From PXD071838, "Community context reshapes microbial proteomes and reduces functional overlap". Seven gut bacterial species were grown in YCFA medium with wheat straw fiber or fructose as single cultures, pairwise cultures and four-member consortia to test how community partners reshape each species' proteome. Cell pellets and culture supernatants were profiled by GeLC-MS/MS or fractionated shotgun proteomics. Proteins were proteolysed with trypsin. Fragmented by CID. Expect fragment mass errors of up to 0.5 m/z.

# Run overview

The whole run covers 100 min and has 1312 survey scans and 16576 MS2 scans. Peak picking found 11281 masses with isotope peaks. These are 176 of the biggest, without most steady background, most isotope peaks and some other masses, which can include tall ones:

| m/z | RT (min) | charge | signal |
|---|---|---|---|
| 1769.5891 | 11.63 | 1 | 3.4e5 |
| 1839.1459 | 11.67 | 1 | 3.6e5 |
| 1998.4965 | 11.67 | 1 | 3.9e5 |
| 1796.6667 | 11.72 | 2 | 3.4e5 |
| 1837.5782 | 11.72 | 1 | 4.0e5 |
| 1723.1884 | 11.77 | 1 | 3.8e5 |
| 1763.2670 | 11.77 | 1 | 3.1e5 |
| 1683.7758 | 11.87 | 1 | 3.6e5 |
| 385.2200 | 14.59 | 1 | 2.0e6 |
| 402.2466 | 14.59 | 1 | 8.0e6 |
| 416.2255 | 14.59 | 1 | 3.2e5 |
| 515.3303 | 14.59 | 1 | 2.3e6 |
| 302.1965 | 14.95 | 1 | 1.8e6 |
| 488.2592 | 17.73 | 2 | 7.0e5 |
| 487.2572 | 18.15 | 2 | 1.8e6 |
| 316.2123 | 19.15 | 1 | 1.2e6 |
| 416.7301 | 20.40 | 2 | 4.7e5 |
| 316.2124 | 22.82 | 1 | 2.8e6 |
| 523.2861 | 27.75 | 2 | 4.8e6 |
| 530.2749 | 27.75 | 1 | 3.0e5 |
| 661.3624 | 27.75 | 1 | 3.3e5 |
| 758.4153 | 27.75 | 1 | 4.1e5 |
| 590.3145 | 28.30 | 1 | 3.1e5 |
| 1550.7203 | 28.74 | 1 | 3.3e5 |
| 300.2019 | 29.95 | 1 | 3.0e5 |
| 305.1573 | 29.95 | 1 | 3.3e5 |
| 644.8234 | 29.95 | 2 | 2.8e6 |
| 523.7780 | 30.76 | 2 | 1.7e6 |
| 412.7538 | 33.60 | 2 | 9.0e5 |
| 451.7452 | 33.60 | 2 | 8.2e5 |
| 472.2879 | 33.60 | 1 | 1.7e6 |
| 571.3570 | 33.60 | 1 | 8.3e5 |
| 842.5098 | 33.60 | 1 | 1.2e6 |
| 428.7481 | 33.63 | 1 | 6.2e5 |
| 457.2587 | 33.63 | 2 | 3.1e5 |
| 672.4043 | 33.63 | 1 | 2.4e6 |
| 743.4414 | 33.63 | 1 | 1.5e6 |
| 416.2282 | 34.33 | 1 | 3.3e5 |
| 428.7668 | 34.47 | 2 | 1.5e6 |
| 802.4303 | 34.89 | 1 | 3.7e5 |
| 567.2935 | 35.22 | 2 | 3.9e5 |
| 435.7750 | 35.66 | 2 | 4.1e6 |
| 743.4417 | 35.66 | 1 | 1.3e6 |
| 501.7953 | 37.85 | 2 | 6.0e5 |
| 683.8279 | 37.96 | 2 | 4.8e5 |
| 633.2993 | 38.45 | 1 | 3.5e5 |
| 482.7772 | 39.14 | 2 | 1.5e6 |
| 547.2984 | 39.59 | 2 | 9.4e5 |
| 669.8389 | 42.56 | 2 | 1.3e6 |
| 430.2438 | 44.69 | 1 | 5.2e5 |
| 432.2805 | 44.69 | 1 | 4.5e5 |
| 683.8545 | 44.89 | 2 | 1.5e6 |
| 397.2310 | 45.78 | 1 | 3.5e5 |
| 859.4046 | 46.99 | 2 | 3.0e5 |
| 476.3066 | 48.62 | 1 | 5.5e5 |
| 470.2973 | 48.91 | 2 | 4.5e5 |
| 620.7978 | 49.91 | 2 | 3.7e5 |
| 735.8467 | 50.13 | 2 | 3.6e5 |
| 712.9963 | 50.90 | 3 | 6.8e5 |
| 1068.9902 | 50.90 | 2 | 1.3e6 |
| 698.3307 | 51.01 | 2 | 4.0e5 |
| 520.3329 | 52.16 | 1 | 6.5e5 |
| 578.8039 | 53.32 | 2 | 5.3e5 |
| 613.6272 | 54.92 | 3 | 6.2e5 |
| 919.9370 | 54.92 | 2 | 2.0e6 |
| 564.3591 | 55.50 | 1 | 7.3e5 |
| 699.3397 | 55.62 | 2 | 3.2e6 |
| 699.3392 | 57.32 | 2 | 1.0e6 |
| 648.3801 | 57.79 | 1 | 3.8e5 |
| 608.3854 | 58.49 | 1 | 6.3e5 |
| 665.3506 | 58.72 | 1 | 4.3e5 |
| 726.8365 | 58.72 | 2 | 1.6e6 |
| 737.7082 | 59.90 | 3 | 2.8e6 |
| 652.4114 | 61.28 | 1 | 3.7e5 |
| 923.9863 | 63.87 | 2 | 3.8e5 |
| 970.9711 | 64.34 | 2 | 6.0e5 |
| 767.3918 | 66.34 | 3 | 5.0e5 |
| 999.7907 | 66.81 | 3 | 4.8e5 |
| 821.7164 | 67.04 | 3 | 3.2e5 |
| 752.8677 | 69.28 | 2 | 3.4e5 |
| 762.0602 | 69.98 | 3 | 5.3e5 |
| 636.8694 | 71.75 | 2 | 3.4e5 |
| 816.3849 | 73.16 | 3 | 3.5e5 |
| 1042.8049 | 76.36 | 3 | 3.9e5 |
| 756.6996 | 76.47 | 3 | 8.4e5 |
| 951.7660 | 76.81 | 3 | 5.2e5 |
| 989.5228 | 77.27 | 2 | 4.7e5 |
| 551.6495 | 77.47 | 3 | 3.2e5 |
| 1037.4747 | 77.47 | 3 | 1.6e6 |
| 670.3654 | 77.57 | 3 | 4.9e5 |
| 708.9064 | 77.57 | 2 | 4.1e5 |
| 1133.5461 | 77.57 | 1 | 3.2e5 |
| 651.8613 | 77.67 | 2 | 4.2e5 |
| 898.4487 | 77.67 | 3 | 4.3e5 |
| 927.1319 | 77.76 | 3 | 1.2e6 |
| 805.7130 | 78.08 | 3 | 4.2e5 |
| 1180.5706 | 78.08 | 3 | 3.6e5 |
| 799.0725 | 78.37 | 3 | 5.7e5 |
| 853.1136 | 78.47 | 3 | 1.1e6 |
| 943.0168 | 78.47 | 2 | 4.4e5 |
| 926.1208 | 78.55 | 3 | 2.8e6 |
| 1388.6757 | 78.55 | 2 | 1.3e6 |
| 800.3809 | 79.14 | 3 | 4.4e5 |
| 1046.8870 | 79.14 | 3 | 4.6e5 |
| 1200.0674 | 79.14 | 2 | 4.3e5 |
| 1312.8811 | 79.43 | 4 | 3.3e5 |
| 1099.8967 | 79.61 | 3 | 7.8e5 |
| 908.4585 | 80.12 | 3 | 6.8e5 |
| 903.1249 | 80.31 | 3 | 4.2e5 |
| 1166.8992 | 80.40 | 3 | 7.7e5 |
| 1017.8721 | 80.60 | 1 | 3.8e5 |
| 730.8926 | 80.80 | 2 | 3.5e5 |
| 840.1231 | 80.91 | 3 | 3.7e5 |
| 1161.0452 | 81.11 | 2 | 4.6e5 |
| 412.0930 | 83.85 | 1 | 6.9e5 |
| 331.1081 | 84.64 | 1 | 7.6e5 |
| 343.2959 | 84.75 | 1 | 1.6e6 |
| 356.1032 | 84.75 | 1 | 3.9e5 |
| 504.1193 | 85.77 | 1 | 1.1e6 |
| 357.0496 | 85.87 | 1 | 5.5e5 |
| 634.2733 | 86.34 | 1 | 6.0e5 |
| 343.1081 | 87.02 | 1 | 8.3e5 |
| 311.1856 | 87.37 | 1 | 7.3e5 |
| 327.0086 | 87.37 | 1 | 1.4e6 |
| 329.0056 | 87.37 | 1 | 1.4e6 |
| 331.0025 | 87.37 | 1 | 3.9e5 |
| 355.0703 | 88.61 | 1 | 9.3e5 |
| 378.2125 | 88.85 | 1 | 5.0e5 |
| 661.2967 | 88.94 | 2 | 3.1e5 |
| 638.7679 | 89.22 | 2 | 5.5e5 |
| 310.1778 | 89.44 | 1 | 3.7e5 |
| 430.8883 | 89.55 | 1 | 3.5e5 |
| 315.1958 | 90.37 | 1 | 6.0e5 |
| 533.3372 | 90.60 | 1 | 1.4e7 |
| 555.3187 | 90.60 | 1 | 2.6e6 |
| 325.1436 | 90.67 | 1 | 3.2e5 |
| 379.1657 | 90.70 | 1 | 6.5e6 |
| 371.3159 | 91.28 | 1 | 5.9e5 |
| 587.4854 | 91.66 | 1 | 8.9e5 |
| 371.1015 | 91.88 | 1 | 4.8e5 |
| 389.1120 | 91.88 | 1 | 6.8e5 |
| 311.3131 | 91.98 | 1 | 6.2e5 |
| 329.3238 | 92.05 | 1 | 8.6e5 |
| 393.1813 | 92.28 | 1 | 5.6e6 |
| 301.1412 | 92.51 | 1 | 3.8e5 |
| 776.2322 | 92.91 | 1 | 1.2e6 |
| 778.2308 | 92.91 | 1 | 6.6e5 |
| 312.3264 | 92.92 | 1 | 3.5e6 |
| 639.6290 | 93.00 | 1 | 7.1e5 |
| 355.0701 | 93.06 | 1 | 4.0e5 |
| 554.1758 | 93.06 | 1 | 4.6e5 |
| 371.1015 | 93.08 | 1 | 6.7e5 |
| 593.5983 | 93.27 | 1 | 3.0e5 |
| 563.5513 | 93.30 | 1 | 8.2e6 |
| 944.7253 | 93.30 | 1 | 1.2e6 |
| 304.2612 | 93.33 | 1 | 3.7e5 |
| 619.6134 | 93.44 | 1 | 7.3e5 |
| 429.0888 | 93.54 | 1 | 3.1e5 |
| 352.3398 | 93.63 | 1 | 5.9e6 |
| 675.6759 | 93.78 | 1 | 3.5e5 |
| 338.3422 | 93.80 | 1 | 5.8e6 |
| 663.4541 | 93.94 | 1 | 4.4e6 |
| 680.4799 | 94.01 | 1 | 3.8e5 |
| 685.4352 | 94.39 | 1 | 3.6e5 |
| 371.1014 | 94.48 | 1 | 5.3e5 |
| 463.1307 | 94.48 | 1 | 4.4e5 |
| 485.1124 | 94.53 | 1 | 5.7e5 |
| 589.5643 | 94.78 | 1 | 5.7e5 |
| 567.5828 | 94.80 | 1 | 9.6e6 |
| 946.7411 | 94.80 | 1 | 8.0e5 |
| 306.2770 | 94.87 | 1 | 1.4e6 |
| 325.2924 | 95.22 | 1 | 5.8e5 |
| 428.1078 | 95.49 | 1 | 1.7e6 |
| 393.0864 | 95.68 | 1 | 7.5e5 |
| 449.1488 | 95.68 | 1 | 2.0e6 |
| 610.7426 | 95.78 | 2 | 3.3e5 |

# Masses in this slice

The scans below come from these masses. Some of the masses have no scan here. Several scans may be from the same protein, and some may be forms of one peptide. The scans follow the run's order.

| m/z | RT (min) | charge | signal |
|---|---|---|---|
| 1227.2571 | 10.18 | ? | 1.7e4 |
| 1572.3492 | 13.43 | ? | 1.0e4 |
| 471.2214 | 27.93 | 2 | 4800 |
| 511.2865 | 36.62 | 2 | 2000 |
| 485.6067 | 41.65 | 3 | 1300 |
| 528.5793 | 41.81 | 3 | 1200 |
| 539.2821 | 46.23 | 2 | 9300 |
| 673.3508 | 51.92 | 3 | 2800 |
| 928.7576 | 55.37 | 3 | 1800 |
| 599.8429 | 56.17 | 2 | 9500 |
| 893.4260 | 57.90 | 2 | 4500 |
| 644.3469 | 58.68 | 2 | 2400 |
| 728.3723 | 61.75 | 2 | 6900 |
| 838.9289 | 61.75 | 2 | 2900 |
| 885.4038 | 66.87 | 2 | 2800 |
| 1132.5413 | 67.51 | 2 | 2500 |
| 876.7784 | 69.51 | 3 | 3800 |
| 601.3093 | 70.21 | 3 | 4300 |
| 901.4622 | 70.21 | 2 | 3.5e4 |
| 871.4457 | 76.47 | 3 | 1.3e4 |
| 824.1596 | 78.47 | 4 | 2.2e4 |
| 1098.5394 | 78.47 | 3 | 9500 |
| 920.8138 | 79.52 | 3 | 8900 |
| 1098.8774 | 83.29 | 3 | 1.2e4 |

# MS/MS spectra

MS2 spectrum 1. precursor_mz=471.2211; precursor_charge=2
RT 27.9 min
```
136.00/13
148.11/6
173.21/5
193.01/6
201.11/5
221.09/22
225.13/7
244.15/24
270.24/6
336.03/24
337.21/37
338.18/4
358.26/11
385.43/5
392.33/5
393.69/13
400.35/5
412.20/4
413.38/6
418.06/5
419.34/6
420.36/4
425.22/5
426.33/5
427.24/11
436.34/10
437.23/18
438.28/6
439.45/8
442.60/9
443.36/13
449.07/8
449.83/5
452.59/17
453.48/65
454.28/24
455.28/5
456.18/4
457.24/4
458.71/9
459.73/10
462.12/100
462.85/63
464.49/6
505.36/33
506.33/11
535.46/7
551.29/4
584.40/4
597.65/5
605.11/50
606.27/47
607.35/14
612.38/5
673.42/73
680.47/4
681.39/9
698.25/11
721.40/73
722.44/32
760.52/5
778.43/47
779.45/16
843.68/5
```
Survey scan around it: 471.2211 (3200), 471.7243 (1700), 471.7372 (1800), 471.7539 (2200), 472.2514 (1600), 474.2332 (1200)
Fragment annotation: 462.12 parent-H2O++, 721.40 y6+, 778.43 y7+, 505.36 y4+, 722.44 y6+ M+1, 336.03 b3+, 244.15 y2+, 221.09 b2+, 437.23 b4+, 779.45 y7+ M+1, 358.26 y3+, 506.33 y4+ M+1, 698.25 b6+, 681.39 b6-NH3+, 438.28 b4+ M+1, 419.34 b4-H2O+, 584.40 b5+
Best hit: YGDTFNPK
Posterior probability: 99%

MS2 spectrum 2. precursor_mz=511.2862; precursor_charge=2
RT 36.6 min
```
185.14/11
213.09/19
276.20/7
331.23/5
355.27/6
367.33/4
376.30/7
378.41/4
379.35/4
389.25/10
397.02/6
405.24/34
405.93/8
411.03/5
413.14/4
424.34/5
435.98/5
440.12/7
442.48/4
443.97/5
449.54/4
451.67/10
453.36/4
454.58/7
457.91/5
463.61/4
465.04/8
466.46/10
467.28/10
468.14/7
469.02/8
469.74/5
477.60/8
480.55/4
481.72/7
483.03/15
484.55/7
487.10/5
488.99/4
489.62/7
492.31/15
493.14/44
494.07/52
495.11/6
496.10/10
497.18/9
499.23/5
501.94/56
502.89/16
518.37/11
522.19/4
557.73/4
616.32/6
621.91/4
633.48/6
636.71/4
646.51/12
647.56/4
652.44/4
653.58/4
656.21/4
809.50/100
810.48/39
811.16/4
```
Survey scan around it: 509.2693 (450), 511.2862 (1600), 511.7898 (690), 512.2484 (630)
Fragment annotation: 809.50 y6+, 501.94 parent-H2O++, 810.48 y6+ M+1, 405.24 y6++, 213.09 b2+, 646.51 y5+, 185.14 a2+, 518.37 y4+, 389.25 y3+, 376.30 b3+, 276.20 y2+, 616.32 b5-NH3+, 633.48 b5+, 647.56 y5+ M+1
Best hit: IVYQELTR
Posterior probability: 90%

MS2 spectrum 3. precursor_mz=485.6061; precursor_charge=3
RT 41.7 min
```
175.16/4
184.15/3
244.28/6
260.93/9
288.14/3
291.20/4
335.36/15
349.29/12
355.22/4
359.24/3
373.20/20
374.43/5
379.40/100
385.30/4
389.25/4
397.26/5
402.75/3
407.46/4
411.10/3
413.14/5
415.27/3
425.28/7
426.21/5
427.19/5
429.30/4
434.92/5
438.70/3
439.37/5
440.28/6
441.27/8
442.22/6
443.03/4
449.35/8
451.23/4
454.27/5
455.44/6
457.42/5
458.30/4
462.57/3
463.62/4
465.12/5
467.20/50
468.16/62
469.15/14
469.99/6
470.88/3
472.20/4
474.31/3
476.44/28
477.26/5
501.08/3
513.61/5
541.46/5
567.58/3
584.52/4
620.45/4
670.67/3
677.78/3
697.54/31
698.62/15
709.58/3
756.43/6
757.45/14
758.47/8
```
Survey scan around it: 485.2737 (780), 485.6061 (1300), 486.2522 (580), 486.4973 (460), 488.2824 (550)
Fragment annotation: 379.40 y6++, 697.54 b7+, 698.62 b7+ M+1, 757.45 y6+, 349.29 b7++, 758.47 y6+ M+1, 541.46 b5+, 175.16 y1+, 288.14 y2+
Best hit: LKDAIGVPEDQLR selected as M+1
Posterior probability: 98%

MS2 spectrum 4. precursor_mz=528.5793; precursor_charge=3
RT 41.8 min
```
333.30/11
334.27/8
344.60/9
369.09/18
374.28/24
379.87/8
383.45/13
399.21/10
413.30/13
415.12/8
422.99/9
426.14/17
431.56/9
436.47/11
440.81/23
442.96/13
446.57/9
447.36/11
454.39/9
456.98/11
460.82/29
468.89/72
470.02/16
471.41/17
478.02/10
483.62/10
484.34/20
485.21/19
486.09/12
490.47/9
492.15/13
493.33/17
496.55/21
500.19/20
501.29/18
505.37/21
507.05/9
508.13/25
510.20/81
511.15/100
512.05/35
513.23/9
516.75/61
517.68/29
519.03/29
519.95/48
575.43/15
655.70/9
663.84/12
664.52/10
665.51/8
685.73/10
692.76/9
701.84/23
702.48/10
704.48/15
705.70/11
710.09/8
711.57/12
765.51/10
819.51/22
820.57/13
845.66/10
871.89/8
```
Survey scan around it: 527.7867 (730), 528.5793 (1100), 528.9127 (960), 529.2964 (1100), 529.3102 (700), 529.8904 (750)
Fragment annotation: 460.82 y7++, 440.81 b8++, 819.51 y6+, 505.37 b9++, 704.48 y5+, 575.43 y4+, 820.57 y6+ M+1, 383.45 b7++, 333.30 y2+
Best hit: YGKEDATDEEIWK
Posterior probability: 99%

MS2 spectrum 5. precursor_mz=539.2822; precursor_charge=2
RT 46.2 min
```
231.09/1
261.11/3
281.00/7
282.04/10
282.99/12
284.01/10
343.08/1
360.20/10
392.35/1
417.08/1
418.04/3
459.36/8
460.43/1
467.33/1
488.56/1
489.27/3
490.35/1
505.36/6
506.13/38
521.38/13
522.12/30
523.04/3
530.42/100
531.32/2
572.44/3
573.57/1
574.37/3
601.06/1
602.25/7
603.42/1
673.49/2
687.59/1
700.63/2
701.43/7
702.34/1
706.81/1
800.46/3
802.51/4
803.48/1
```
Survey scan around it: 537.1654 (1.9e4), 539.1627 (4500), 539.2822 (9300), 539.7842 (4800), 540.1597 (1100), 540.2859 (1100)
Fragment annotation: 530.42 parent-H2O++, 506.13 b4+, 360.20 y3+, 459.36 y4+, 602.25 b5-NH3+, 701.43 b6-NH3+, 802.51 y7+, 489.27 b4-NH3+, 261.11 y2+, 572.44 y5+, 800.46 b7-NH3+, 702.34 b6-NH3+ M+1, 603.42 b5-NH3+ M+1, 460.43 y4+ M+1, 803.48 y7+ M+1, 490.35 b4-NH3+ M+1, 573.57 y5+ M+1
Best hit: QFDDLVVNK
Posterior probability: 99%

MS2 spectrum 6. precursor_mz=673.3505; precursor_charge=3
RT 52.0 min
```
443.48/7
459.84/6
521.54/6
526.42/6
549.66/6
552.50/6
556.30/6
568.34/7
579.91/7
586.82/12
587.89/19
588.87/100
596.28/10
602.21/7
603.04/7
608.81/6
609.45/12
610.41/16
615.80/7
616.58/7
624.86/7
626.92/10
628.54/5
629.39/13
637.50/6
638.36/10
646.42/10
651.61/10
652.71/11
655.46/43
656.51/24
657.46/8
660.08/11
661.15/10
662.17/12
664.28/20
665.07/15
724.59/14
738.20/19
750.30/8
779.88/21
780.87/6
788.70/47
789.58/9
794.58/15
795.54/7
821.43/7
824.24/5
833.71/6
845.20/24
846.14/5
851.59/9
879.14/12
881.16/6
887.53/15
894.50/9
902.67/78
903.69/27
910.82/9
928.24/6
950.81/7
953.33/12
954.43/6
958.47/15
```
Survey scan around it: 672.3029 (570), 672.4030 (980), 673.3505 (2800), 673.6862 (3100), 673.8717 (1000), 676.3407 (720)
Fragment annotation: 902.67 y15++, 788.70 y13++, 845.20 y14++, 610.41 y10++, 724.59 y12++, 953.33 y16++, 660.08 y11++
Best hit: LTDIQEVQVYVKPEDNK
Posterior probability: 80%

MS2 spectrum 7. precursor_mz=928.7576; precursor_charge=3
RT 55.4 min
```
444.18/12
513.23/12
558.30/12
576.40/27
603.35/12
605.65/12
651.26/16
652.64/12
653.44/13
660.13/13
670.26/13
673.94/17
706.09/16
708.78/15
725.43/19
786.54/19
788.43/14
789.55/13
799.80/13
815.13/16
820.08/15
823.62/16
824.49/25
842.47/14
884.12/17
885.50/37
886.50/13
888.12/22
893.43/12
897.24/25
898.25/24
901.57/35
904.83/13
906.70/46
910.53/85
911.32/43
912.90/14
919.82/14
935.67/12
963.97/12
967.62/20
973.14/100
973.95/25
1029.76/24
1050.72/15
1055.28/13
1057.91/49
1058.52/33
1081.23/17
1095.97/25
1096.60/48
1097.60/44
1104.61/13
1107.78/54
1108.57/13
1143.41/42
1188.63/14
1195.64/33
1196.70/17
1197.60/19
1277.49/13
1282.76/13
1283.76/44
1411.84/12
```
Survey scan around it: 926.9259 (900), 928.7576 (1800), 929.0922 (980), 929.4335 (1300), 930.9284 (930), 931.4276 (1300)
Fragment annotation: 973.14 y19++, 1107.78 y22++, 1057.91 y21++, 1143.41 y23++, 1029.76 y20++ or y10+, 708.78 y14++, 670.26 b8+, 1277.49 b27++
Best hit: GNASGLAVGLPDGQMGNSEVGHMNMGAGR
Posterior probability: 90%

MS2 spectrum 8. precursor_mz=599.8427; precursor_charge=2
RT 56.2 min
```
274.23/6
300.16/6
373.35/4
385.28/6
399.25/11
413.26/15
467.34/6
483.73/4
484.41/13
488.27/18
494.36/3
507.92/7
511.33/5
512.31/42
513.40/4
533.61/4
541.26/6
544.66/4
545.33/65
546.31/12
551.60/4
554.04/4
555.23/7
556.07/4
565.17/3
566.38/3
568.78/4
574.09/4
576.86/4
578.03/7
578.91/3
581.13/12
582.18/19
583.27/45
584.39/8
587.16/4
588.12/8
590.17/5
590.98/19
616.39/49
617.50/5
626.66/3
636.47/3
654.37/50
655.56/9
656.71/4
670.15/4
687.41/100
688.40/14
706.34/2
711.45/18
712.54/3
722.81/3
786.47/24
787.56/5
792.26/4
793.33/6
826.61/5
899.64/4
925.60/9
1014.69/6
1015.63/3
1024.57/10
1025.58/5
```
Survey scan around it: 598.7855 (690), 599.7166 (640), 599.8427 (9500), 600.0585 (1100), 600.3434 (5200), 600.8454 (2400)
Fragment annotation: 687.41 y7+, 545.33 y5+, 654.37 b7+, 616.39 y6+, 583.27 b6+, 512.31 b5+, 786.47 y8+, 590.98 parent-H2O++, 711.45 b8+, 488.27 y4+, 413.26 b4+, 688.40 y7+ M+1, 484.41 a5+, 546.31 y5+ M+1, 1024.57 b11+, 655.56 b7+ M+1, 925.60 b10+, 584.39 b6+ M+1, 385.28 a4+, 300.16 b3+, 274.23 y2+, 787.56 y8+ M+1, 617.50 y6+ M+1, 1025.58 b11+ M+1, 513.40 b5+ M+1, 899.64 y9+, 373.35 y3+, 636.47 b7-H2O+, 494.36 b5-H2O+, 712.54 b8+ M+1
Best hit: ALDLVAAGDVVR
Posterior probability: 99%

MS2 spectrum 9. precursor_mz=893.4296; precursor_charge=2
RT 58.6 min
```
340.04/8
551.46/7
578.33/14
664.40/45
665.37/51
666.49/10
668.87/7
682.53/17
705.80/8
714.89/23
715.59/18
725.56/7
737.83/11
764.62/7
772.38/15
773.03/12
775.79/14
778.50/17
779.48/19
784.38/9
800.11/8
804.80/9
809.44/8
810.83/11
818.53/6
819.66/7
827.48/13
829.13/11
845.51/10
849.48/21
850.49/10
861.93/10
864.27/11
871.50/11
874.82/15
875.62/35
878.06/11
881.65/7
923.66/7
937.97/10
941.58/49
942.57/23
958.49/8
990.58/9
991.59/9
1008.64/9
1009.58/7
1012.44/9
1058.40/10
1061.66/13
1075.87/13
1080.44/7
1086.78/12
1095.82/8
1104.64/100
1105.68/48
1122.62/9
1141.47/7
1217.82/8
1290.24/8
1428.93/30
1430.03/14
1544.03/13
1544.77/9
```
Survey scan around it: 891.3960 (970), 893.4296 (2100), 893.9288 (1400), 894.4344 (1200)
Fragment annotation: 1104.64 y10+, 665.37 y7+, 941.58 y9+, 1105.68 y10+ M+1, 664.40 b6-H2O+, 1428.93 y13+, 714.89 y13++, 942.57 y9+ M+1, 682.53 b6+, 778.50 y8+, 772.38 y14++, 1430.03 y13+ M+1, 578.33 y6+, 827.48 b7-H2O+, 1544.03 y14+, 829.13 y15++, 666.49 y7+ M+1, 845.51 b7+, 991.59 b8-NH3+, 990.58 b8-H2O+, 1008.64 b8+, 1217.82 y11+, 923.66 y9-H2O+, 551.46 b5-H2O+, 1009.58 b8+ M+1
Best hit: EIDPNIYYISDGTGTK
Posterior probability: 99%

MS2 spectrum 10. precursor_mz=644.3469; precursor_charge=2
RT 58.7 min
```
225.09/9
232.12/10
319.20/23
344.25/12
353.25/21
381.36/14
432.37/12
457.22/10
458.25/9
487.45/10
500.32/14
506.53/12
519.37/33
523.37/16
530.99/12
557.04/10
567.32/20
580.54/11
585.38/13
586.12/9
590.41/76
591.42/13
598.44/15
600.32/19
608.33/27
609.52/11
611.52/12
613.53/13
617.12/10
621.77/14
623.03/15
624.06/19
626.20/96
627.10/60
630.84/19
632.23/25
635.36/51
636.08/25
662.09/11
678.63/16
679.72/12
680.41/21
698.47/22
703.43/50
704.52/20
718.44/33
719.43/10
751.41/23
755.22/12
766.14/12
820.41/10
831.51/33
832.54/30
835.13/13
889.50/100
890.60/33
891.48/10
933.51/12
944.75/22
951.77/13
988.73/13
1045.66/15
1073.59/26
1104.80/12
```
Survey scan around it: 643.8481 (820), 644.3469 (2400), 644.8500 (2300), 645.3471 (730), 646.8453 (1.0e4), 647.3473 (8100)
Fragment annotation: 889.50 y9+, 590.41 y6+, 635.36 parent-H2O++, 703.43 y7+, 890.60 y9+ M+1, 519.37 y5+, 832.54 y8+, 751.41 b8-H2O+, 319.20 y3+, 698.47 b7+, 680.41 b7-H2O+, 567.32 b6-H2O+, 704.52 y7+ M+1, 523.37 y11++, 1045.66 y11+, 381.36 b4-H2O+, 585.38 b6+, 591.42 y6+ M+1, 988.73 y10+, 432.37 y4+, 232.12 y2+
Best hit: ELGVGEIASLSGR
Posterior probability: 99%

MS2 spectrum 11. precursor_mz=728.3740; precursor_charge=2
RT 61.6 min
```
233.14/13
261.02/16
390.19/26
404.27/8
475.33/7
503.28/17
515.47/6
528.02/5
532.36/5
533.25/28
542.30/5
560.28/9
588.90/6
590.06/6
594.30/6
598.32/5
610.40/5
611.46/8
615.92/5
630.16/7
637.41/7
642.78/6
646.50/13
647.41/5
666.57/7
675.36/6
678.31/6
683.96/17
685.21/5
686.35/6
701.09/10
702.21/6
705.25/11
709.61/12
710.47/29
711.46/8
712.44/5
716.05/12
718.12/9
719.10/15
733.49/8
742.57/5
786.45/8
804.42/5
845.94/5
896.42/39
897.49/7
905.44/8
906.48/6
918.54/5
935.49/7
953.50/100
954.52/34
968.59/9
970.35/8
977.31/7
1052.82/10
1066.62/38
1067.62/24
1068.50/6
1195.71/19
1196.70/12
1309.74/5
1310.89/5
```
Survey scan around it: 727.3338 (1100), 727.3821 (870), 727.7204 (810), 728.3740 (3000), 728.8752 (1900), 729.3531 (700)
Fragment annotation: 953.50 y8+, 896.42 y7+, 1066.62 y9+, 954.52 y8+ M+1, 533.25 y4+, 390.19 b3+, 1067.62 y9+ M+1, 1195.71 y10+, 503.28 b4+, 261.02 b2+, 646.50 y5+, 233.14 a2+, 1196.70 y10+ M+1, 705.25 b6-H2O+, 560.28 b5+, 905.44 b8-H2O+, 404.27 y3+, 733.49 y6+, 935.49 y8-H2O+, 475.33 a4+, 897.49 y7+ M+1, 906.48 b8-H2O+ M+1, 647.41 y5+ M+1, 598.32 y10++, 1309.74 b11+, 532.36 a5+, 1310.89 b11+ M+1, 542.30 b5-H2O+
Best hit: FLELGYSIEQEK
Posterior probability: 99%

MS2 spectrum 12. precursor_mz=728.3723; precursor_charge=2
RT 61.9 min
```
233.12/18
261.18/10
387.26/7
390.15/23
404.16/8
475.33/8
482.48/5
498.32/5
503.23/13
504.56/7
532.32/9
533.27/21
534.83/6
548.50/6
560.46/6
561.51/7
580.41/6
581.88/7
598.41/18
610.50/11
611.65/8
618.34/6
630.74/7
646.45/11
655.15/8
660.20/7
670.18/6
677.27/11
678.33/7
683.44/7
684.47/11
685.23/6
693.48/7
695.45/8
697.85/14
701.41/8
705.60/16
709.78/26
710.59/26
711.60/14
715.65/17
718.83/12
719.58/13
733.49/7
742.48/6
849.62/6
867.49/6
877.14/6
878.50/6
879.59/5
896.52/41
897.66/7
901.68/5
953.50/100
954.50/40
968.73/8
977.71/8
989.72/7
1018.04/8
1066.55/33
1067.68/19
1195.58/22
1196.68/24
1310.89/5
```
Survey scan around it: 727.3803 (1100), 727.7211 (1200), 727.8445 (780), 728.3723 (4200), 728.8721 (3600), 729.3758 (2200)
The same precursor as scan 11 and at about the same time. The peaks in common include scan 11's y4+, y5+, y6+, y7+, y8+, y9+, y10+ and y10++.
Fragment annotation: 953.50 y8+, 896.52 y7+, 954.50 y8+ M+1, 1066.55 y9+, 390.15 b3+, 1195.58 y10+, 533.27 y4+, 1067.68 y9+ M+1, 598.41 y10++, 233.12 a2+, 719.58 parent-H2O++, 503.23 b4+, 646.45 y5+, 261.18 b2+, 532.32 a5+, 655.15 y11++, 475.33 a4+, 695.45 a6+, 404.16 y3+, 897.66 y7+ M+1, 387.26 y3-NH3+, 733.49 y6+, 878.50 y7-H2O+, 560.46 b5+
Best hit: FLELGYSIEQEK
Posterior probability: 99%

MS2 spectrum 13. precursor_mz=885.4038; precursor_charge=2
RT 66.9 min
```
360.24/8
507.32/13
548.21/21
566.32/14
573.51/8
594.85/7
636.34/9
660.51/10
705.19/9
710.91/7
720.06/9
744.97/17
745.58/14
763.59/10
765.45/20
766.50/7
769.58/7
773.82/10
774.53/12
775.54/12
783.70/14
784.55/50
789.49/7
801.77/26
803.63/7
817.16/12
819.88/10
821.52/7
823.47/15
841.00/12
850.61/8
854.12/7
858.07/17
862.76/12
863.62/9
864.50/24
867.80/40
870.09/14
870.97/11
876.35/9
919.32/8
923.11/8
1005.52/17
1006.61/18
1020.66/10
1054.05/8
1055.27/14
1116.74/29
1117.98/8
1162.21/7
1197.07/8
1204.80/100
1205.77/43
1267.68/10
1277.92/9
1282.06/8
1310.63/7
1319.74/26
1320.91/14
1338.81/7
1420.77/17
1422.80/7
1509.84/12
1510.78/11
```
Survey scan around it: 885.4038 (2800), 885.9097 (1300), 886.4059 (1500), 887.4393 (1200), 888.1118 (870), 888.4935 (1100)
Fragment annotation: 1204.80 y10+, 784.55 y13++, 1205.77 y10+ M+1, 1319.74 y11+, 864.50 y7+, 548.21 b5-H2O+, 765.45 y6+, 1005.52 b9+, 1420.77 y12+, 566.32 b5+, 1320.91 y11+ M+1, 507.32 y4+, 1509.84 b13+, 1510.78 b13+ M+1, 660.51 y11++, 876.35 parent-H2O++, 636.34 y5+, 360.24 y3+, 766.50 y6+ M+1, 710.91 y12++
Best hit: AMFTDPDQVEEFVNK
Posterior probability: 99%

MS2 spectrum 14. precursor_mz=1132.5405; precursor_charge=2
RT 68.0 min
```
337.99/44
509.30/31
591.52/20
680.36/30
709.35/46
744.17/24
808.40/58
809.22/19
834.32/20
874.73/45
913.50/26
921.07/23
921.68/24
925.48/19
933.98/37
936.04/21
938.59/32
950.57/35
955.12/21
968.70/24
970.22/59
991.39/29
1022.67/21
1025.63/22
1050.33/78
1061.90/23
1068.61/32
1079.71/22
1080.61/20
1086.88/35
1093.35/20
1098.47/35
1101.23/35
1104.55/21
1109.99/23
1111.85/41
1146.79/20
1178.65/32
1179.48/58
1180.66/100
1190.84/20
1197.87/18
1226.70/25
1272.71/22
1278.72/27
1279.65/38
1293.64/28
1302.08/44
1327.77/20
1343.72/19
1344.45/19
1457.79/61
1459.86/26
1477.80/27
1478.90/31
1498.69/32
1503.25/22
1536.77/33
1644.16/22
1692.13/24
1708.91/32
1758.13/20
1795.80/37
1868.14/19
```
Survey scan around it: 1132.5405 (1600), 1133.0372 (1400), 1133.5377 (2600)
Fragment annotation: 1050.33 y9+, 808.40 y7+, 1179.48 y10+, 1795.80 b19-H2O+, 1478.90 y13+, 1278.72 y11+, 921.68 y8+, 1343.72 b14+, 809.22 y7+ M+1
Best hit: GELVASGDGSLVEEINAN(+0.98)GFER
Posterior probability: 60%
Runners-up: GELVASGDGSLVEEIN(+0.98)ANGFER (confidence 15%)

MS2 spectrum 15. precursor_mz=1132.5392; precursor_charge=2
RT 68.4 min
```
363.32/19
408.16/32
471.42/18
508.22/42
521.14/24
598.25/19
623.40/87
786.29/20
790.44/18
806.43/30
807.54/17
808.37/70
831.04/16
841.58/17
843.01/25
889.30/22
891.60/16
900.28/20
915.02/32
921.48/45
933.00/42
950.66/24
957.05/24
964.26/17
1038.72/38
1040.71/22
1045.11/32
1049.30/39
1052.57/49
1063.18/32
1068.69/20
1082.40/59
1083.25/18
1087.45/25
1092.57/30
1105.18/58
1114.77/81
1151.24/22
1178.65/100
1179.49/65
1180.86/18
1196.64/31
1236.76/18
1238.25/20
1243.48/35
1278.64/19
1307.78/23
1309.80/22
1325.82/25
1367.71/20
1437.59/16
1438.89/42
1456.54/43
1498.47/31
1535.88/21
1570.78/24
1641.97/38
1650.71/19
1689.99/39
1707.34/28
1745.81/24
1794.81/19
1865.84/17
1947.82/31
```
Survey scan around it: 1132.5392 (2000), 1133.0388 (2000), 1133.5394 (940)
Fragment annotation: 623.40 y5+, 808.37 y7+, 921.48 y8+, 508.22 y4+, 1196.64 b13-H2O+, 1570.78 b16+, 1535.88 y14+, 786.29 b9+, 1650.71 y15+, 1794.81 y17+, 1278.64 y11+, 790.44 y7-H2O+, 1865.84 y18+
Best hit: GELVASGDGSLVEEINAN(+0.98)GFER
Posterior probability: 98%

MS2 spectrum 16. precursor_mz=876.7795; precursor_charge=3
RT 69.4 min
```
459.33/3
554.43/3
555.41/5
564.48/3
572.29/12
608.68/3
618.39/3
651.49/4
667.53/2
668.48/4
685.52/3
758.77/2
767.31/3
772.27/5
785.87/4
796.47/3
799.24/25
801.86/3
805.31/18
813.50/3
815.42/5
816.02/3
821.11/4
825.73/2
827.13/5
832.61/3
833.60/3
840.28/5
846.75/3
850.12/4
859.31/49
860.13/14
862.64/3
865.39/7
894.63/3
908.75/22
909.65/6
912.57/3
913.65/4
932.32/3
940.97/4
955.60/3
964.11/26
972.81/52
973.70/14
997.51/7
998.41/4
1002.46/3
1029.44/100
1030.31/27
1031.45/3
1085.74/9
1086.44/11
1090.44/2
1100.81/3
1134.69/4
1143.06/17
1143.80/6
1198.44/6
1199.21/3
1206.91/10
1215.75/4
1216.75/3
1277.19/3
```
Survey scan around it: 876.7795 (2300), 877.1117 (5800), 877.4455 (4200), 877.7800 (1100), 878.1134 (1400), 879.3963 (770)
Fragment annotation: 1029.44 y8+, 972.81 y17++, 859.31 y15++, 1030.31 y8+ M+1, 908.75 y16++, 1143.06 y20++, 572.29 b5+, 1086.44 a10+, 1206.91 y21++, 1085.74 y19++, 815.42 y14++, 1215.75 y10+, 1216.75 y10+ M+1, 459.33 b4+, 912.57 b8+, 813.50 b7+
Best hit: SEQNLLQVSDLSVSVDEM(+15.99)QILHK
Posterior probability: 98%

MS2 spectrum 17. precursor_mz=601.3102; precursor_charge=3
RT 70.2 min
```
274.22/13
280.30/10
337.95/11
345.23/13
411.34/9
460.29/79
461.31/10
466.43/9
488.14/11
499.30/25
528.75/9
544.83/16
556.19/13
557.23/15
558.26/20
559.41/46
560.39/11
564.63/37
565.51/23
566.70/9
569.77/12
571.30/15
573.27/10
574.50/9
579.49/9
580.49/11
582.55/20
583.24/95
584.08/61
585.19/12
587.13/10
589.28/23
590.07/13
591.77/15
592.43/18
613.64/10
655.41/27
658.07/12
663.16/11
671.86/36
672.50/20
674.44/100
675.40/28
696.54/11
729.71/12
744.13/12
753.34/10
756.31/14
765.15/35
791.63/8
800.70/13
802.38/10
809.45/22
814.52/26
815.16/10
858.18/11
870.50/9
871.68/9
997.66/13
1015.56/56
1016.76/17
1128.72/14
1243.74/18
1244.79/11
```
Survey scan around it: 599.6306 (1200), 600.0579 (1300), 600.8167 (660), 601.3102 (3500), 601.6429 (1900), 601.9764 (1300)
Fragment annotation: 674.44 y6+, 460.29 y4+, 1015.56 b10+, 559.41 y5+, 564.63 b11++, 671.86 b13++, 765.15 b15++, 675.40 y6+ M+1, 655.41 b6+, 814.52 b16++, 499.30 b10-H2O++, 809.45 y15++, 1243.74 b12+, 1016.76 b10+ M+1, 1128.72 b11+, 274.22 y2+, 345.23 y3+, 729.71 b14++, 696.54 y13++, 337.95 y6++, 1244.79 b12+ M+1, 560.39 y5+ M+1, 461.31 y4+ M+1, 280.30 b3-H2O+ or y5++, 466.43 y9++, 411.34 b4+
Best hit: LAILDETDSGLDVDAVR
Posterior probability: 99%

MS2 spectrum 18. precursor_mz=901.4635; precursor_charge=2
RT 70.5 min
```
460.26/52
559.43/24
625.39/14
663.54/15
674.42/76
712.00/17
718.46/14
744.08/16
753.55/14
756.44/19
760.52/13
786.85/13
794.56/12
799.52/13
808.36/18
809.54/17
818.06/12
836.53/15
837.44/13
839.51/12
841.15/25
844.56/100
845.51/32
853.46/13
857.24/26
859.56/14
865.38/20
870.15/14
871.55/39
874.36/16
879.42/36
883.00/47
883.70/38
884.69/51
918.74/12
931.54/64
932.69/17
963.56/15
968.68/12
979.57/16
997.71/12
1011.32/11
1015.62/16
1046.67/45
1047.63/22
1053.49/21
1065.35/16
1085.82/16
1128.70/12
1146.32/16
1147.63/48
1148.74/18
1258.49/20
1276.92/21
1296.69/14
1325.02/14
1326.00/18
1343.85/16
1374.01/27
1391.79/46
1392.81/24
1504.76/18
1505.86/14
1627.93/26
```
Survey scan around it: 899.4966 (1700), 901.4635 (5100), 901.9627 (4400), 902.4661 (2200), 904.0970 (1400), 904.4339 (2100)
The same neutral mass as scan 17, in a different charge state and at about the same time. Shared peaks include that scan's b10+, b11+, y4+, y5+ and y6+.
Fragment annotation: 844.56 y8+, 674.42 y6+, 931.54 y9+, 460.26 y4+, 1147.63 y11+, 1391.79 y13+, 1046.67 y10+, 871.55 b8+, 845.51 y8+ M+1, 1627.93 b16+, 1392.81 y13+ M+1, 559.43 y5+, 1047.63 y10+ M+1, 756.44 b7+, 1504.76 y14+, 1148.74 y11+ M+1, 932.69 y9+ M+1, 1015.62 b10+, 1505.86 y14+ M+1, 853.46 b8-H2O+, 1128.70 b11+
Best hit: LAILDETDSGLDVDAVR
Posterior probability: 99%

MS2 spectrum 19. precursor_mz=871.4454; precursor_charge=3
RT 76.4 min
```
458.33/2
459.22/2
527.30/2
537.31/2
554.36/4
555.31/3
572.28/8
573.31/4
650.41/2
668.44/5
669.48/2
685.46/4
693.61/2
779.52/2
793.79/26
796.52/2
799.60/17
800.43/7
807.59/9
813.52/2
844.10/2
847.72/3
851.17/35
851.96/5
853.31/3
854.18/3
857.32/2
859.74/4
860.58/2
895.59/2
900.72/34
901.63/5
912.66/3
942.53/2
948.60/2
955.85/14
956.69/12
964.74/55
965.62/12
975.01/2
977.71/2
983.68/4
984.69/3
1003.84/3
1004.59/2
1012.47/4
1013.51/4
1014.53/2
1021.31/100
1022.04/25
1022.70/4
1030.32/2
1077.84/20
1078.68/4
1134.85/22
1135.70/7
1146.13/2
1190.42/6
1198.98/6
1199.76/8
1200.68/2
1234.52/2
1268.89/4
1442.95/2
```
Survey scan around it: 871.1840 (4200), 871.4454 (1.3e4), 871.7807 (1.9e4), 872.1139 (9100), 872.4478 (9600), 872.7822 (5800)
Relative to scan 16, this peptide measures about 16.00 Da lighter. Recurring here: that scan's b4+, b5+, b7+ and b8+. Moved by the same mass, divided by the ion's charge: scan 16's y8+ to 1013.51, y10+ to 1199.76, y14++ to 807.59, y15++ to 851.17, y16++ to 900.72.
Fragment annotation: 1021.31 y18++, 964.74 y17++, 851.17 y15++, 900.72 y16++, 1134.85 y20++, 1077.84 y19++, 799.60 y21+++, 955.85 y17-H2O++, 807.59 y14++, 572.28 b5+, 1199.76 y10+, 1198.98 y21++, 668.44 b6-NH3+, 685.46 b6+, 1013.51 y8+, 573.31 b5+ M+1, 554.36 b5-H2O+, 912.66 b8+, 813.52 b7+, 669.48 b6-NH3+ M+1, 459.22 b4+, 1014.53 y8+ M+1, 1200.68 y10+ M+1
Best hit: SEQNLLQVSDLSVSVDEMQILHK
Posterior probability: 99%

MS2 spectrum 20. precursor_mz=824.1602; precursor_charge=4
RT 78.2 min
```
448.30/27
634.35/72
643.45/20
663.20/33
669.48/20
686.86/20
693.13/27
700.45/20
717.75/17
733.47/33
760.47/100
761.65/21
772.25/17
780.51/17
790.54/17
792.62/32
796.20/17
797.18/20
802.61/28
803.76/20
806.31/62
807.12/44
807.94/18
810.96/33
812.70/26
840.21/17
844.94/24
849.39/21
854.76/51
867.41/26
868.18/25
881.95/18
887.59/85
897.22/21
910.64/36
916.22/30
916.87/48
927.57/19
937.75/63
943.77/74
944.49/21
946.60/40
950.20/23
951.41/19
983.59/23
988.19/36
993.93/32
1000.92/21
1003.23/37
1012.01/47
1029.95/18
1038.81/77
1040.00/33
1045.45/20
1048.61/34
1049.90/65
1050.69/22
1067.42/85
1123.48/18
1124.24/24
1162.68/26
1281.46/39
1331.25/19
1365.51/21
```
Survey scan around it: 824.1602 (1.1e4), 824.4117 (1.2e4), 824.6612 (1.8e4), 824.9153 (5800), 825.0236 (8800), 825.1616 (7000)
Fragment annotation: 1067.42 b21++, 1038.81 b20++, 634.35 y6+, 937.75 y19++, 854.76 b25+++, 916.87 b27+++, 946.60 b18++, 1281.46 b25++, 1003.23 b19++, 988.19 b29+++, 1048.61 y10+, 733.47 y7+, 810.96 b15++, 792.62 b23+++, 448.30 y4+, 867.41 b16++, 1365.51 b27-H2O++, 643.45 a6+
Best hit: VAEYAHEHGVVVEAELGTLAGIEDAVSVDADK
Posterior probability: 99%

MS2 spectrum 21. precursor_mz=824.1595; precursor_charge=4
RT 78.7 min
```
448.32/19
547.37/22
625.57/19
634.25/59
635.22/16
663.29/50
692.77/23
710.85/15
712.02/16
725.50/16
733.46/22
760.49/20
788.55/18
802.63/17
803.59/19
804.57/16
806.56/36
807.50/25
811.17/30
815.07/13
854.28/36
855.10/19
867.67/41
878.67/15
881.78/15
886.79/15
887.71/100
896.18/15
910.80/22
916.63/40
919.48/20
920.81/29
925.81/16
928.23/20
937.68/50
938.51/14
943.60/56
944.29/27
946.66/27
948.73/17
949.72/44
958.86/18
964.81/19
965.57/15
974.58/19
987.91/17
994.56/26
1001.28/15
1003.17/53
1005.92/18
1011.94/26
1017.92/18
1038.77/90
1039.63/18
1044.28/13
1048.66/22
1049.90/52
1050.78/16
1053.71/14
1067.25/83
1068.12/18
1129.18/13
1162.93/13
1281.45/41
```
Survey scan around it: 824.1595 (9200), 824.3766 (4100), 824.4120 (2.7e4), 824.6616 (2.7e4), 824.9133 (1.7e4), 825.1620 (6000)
The same precursor as scan 20. Recurring here: scan 20's b20++, b21++, b25++, b27+++, y4+, y6+, y7+ and y10+.
Fragment annotation: 887.71 b26+++, 1038.77 b20++, 1067.25 b21++, 634.25 y6+, 1003.17 b19++, 937.68 y19++ or b8+, 949.72 b28+++, 1281.45 b25++, 867.67 b16++, 916.63 b27+++, 811.17 b15++, 946.66 b18++, 994.56 b9+, 733.46 y7+, 547.37 y5+, 1048.66 y10+, 919.48 y9+, 448.32 y4+, 635.22 y6+ M+1, 896.18 b17++
Best hit: VAEYAHEHGVVVEAELGTLAGIEDAVSVDADK
Posterior probability: 99%

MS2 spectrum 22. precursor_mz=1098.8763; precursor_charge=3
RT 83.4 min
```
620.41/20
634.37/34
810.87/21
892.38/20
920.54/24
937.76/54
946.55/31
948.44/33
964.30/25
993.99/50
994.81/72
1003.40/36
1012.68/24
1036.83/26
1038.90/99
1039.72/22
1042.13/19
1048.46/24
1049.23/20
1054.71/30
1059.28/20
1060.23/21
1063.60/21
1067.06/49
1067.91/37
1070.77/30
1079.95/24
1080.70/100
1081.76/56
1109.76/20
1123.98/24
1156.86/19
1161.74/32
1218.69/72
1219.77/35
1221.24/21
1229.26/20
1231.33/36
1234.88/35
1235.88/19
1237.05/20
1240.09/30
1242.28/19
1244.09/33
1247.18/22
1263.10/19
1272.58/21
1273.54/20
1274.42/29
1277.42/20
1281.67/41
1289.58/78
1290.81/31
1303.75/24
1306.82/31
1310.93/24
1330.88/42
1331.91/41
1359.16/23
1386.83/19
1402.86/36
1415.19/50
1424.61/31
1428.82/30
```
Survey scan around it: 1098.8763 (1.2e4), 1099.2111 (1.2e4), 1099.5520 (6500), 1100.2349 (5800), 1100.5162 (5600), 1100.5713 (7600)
Fragment annotation: 1038.90 b20++, 1289.58 y13+, 1218.69 y12+, 937.76 y19++, 1067.06 b21++, 1330.88 b26++, 1003.40 b19++, 1402.86 y14+, 1219.77 y12+ M+1, 634.37 y6+, 1161.74 y11+, 946.55 b18++, 1048.46 y10+, 1123.98 b22++, 1042.13 y30+++
Best hit: VAEYAHEHGVVVEAELGTLAGIEDAVSVDADK selected as M+1
Posterior probability: 90%

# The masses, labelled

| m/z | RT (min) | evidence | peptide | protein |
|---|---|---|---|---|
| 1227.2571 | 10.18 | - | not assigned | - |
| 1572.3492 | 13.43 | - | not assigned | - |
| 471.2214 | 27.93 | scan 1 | YGDTFNPK | ATP-binding cassette, subfamily B (A0A1M6GK23) |
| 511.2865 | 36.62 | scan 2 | IVYQELTR | gpmI |
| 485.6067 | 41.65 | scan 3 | LKDAIGVPEDQLR selected as M+1 | Fructose-bisphosphate aldolase (A0A1M5ZZD1) |
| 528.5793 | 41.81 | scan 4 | YGKEDATDEEIWK | ATP-binding cassette, subfamily B (A0A1M6GK23) |
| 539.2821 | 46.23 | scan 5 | QFDDLVVNK | ATP-binding cassette, subfamily B (A0A1M6GK23) |
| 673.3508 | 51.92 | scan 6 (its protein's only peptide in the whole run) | LTDIQEVQVYVKPEDNK (uncertain) | Colicin import membrane protein (A0A1M5YI96), if the peptide is right (rests on one peptide) |
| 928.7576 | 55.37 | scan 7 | GNASGLAVGLPDGQMGNSEVGHMNMGAGR | gpmI |
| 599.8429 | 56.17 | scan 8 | ALDLVAAGDVVR | ATP-binding cassette, subfamily B (A0A1M6GK23) |
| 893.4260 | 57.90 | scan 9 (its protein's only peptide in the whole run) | EIDPNIYYISDGTGTK | Zinc-ribbon domain-containing protein (A0A1M5TUG4) (rests on one peptide) |
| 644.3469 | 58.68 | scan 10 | ELGVGEIASLSGR | gpmI |
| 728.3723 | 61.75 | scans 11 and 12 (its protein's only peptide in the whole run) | FLELGYSIEQEK | Methylmalonyl-CoA epimerase (A0A1M5XUR3) (rests on one peptide) |
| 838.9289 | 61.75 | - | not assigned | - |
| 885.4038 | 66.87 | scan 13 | AMFTDPDQVEEFVNK | Fructose-bisphosphate aldolase (A0A1M5ZZD1) |
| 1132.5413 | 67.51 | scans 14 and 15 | GELVASGDGSLVEEINAN(+0.98)GFER | Fe-S cluster assembly ATP-binding protein (A0A1M5ZPH6) |
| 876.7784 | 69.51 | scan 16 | SEQNLLQVSDLSVSVDEM(+15.99)QILHK | Fe-S cluster assembly ATP-binding protein (A0A1M5ZPH6) |
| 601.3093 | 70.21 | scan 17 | LAILDETDSGLDVDAVR | Fe-S cluster assembly ATP-binding protein (A0A1M5ZPH6) |
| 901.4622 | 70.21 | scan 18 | LAILDETDSGLDVDAVR | Fe-S cluster assembly ATP-binding protein (A0A1M5ZPH6) |
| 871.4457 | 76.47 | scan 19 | SEQNLLQVSDLSVSVDEMQILHK | Fe-S cluster assembly ATP-binding protein (A0A1M5ZPH6) |
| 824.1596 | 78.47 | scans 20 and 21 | VAEYAHEHGVVVEAELGTLAGIEDAVSVDADK | Fructose-bisphosphate aldolase (A0A1M5ZZD1) |
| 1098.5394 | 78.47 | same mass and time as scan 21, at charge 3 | VAEYAHEHGVVVEAELGTLAGIEDAVSVDADK | Fructose-bisphosphate aldolase (A0A1M5ZZD1) |
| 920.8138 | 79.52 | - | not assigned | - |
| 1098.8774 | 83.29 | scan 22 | VAEYAHEHGVVVEAELGTLAGIEDAVSVDADK selected as M+1 | Fructose-bisphosphate aldolase (A0A1M5ZZD1) |

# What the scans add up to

- Scans 1, 4, 5 and 8: 4 peptides of ATP-binding cassette, subfamily B (SAMN02745229_04103, A0A1M6GK23, Butyrivibrio fibrisolvens). These scans cover residues 347-354, 462-486 and 601-609 of its 617 residues.
- Scans 2, 7 and 10: 3 peptides of 2,3-bisphosphoglycerate-independent phosphoglycerate mutase (gpmI, A0A1M5QFC0, Butyrivibrio fibrisolvens). These scans cover residues 46-82 and 174-186 of its 516 residues.
- Scans 3, 13, 20, 21 and 22: 3 peptides of Fructose-bisphosphate aldolase (SAMN02745229_02846, A0A1M5ZZD1, Butyrivibrio fibrisolvens). These scans cover residues 121-167 and 234-246 of its 312 residues.
- Scans 15, 16, 17, 18 and 19: 3 peptides of Fe-S cluster assembly ATP-binding protein (SAMN02745229_02506, A0A1M5ZPH6, Butyrivibrio fibrisolvens). These scans cover residues 2-24, 167-183 and 224-245 of its 249 residues. Scan 14 may belong here too.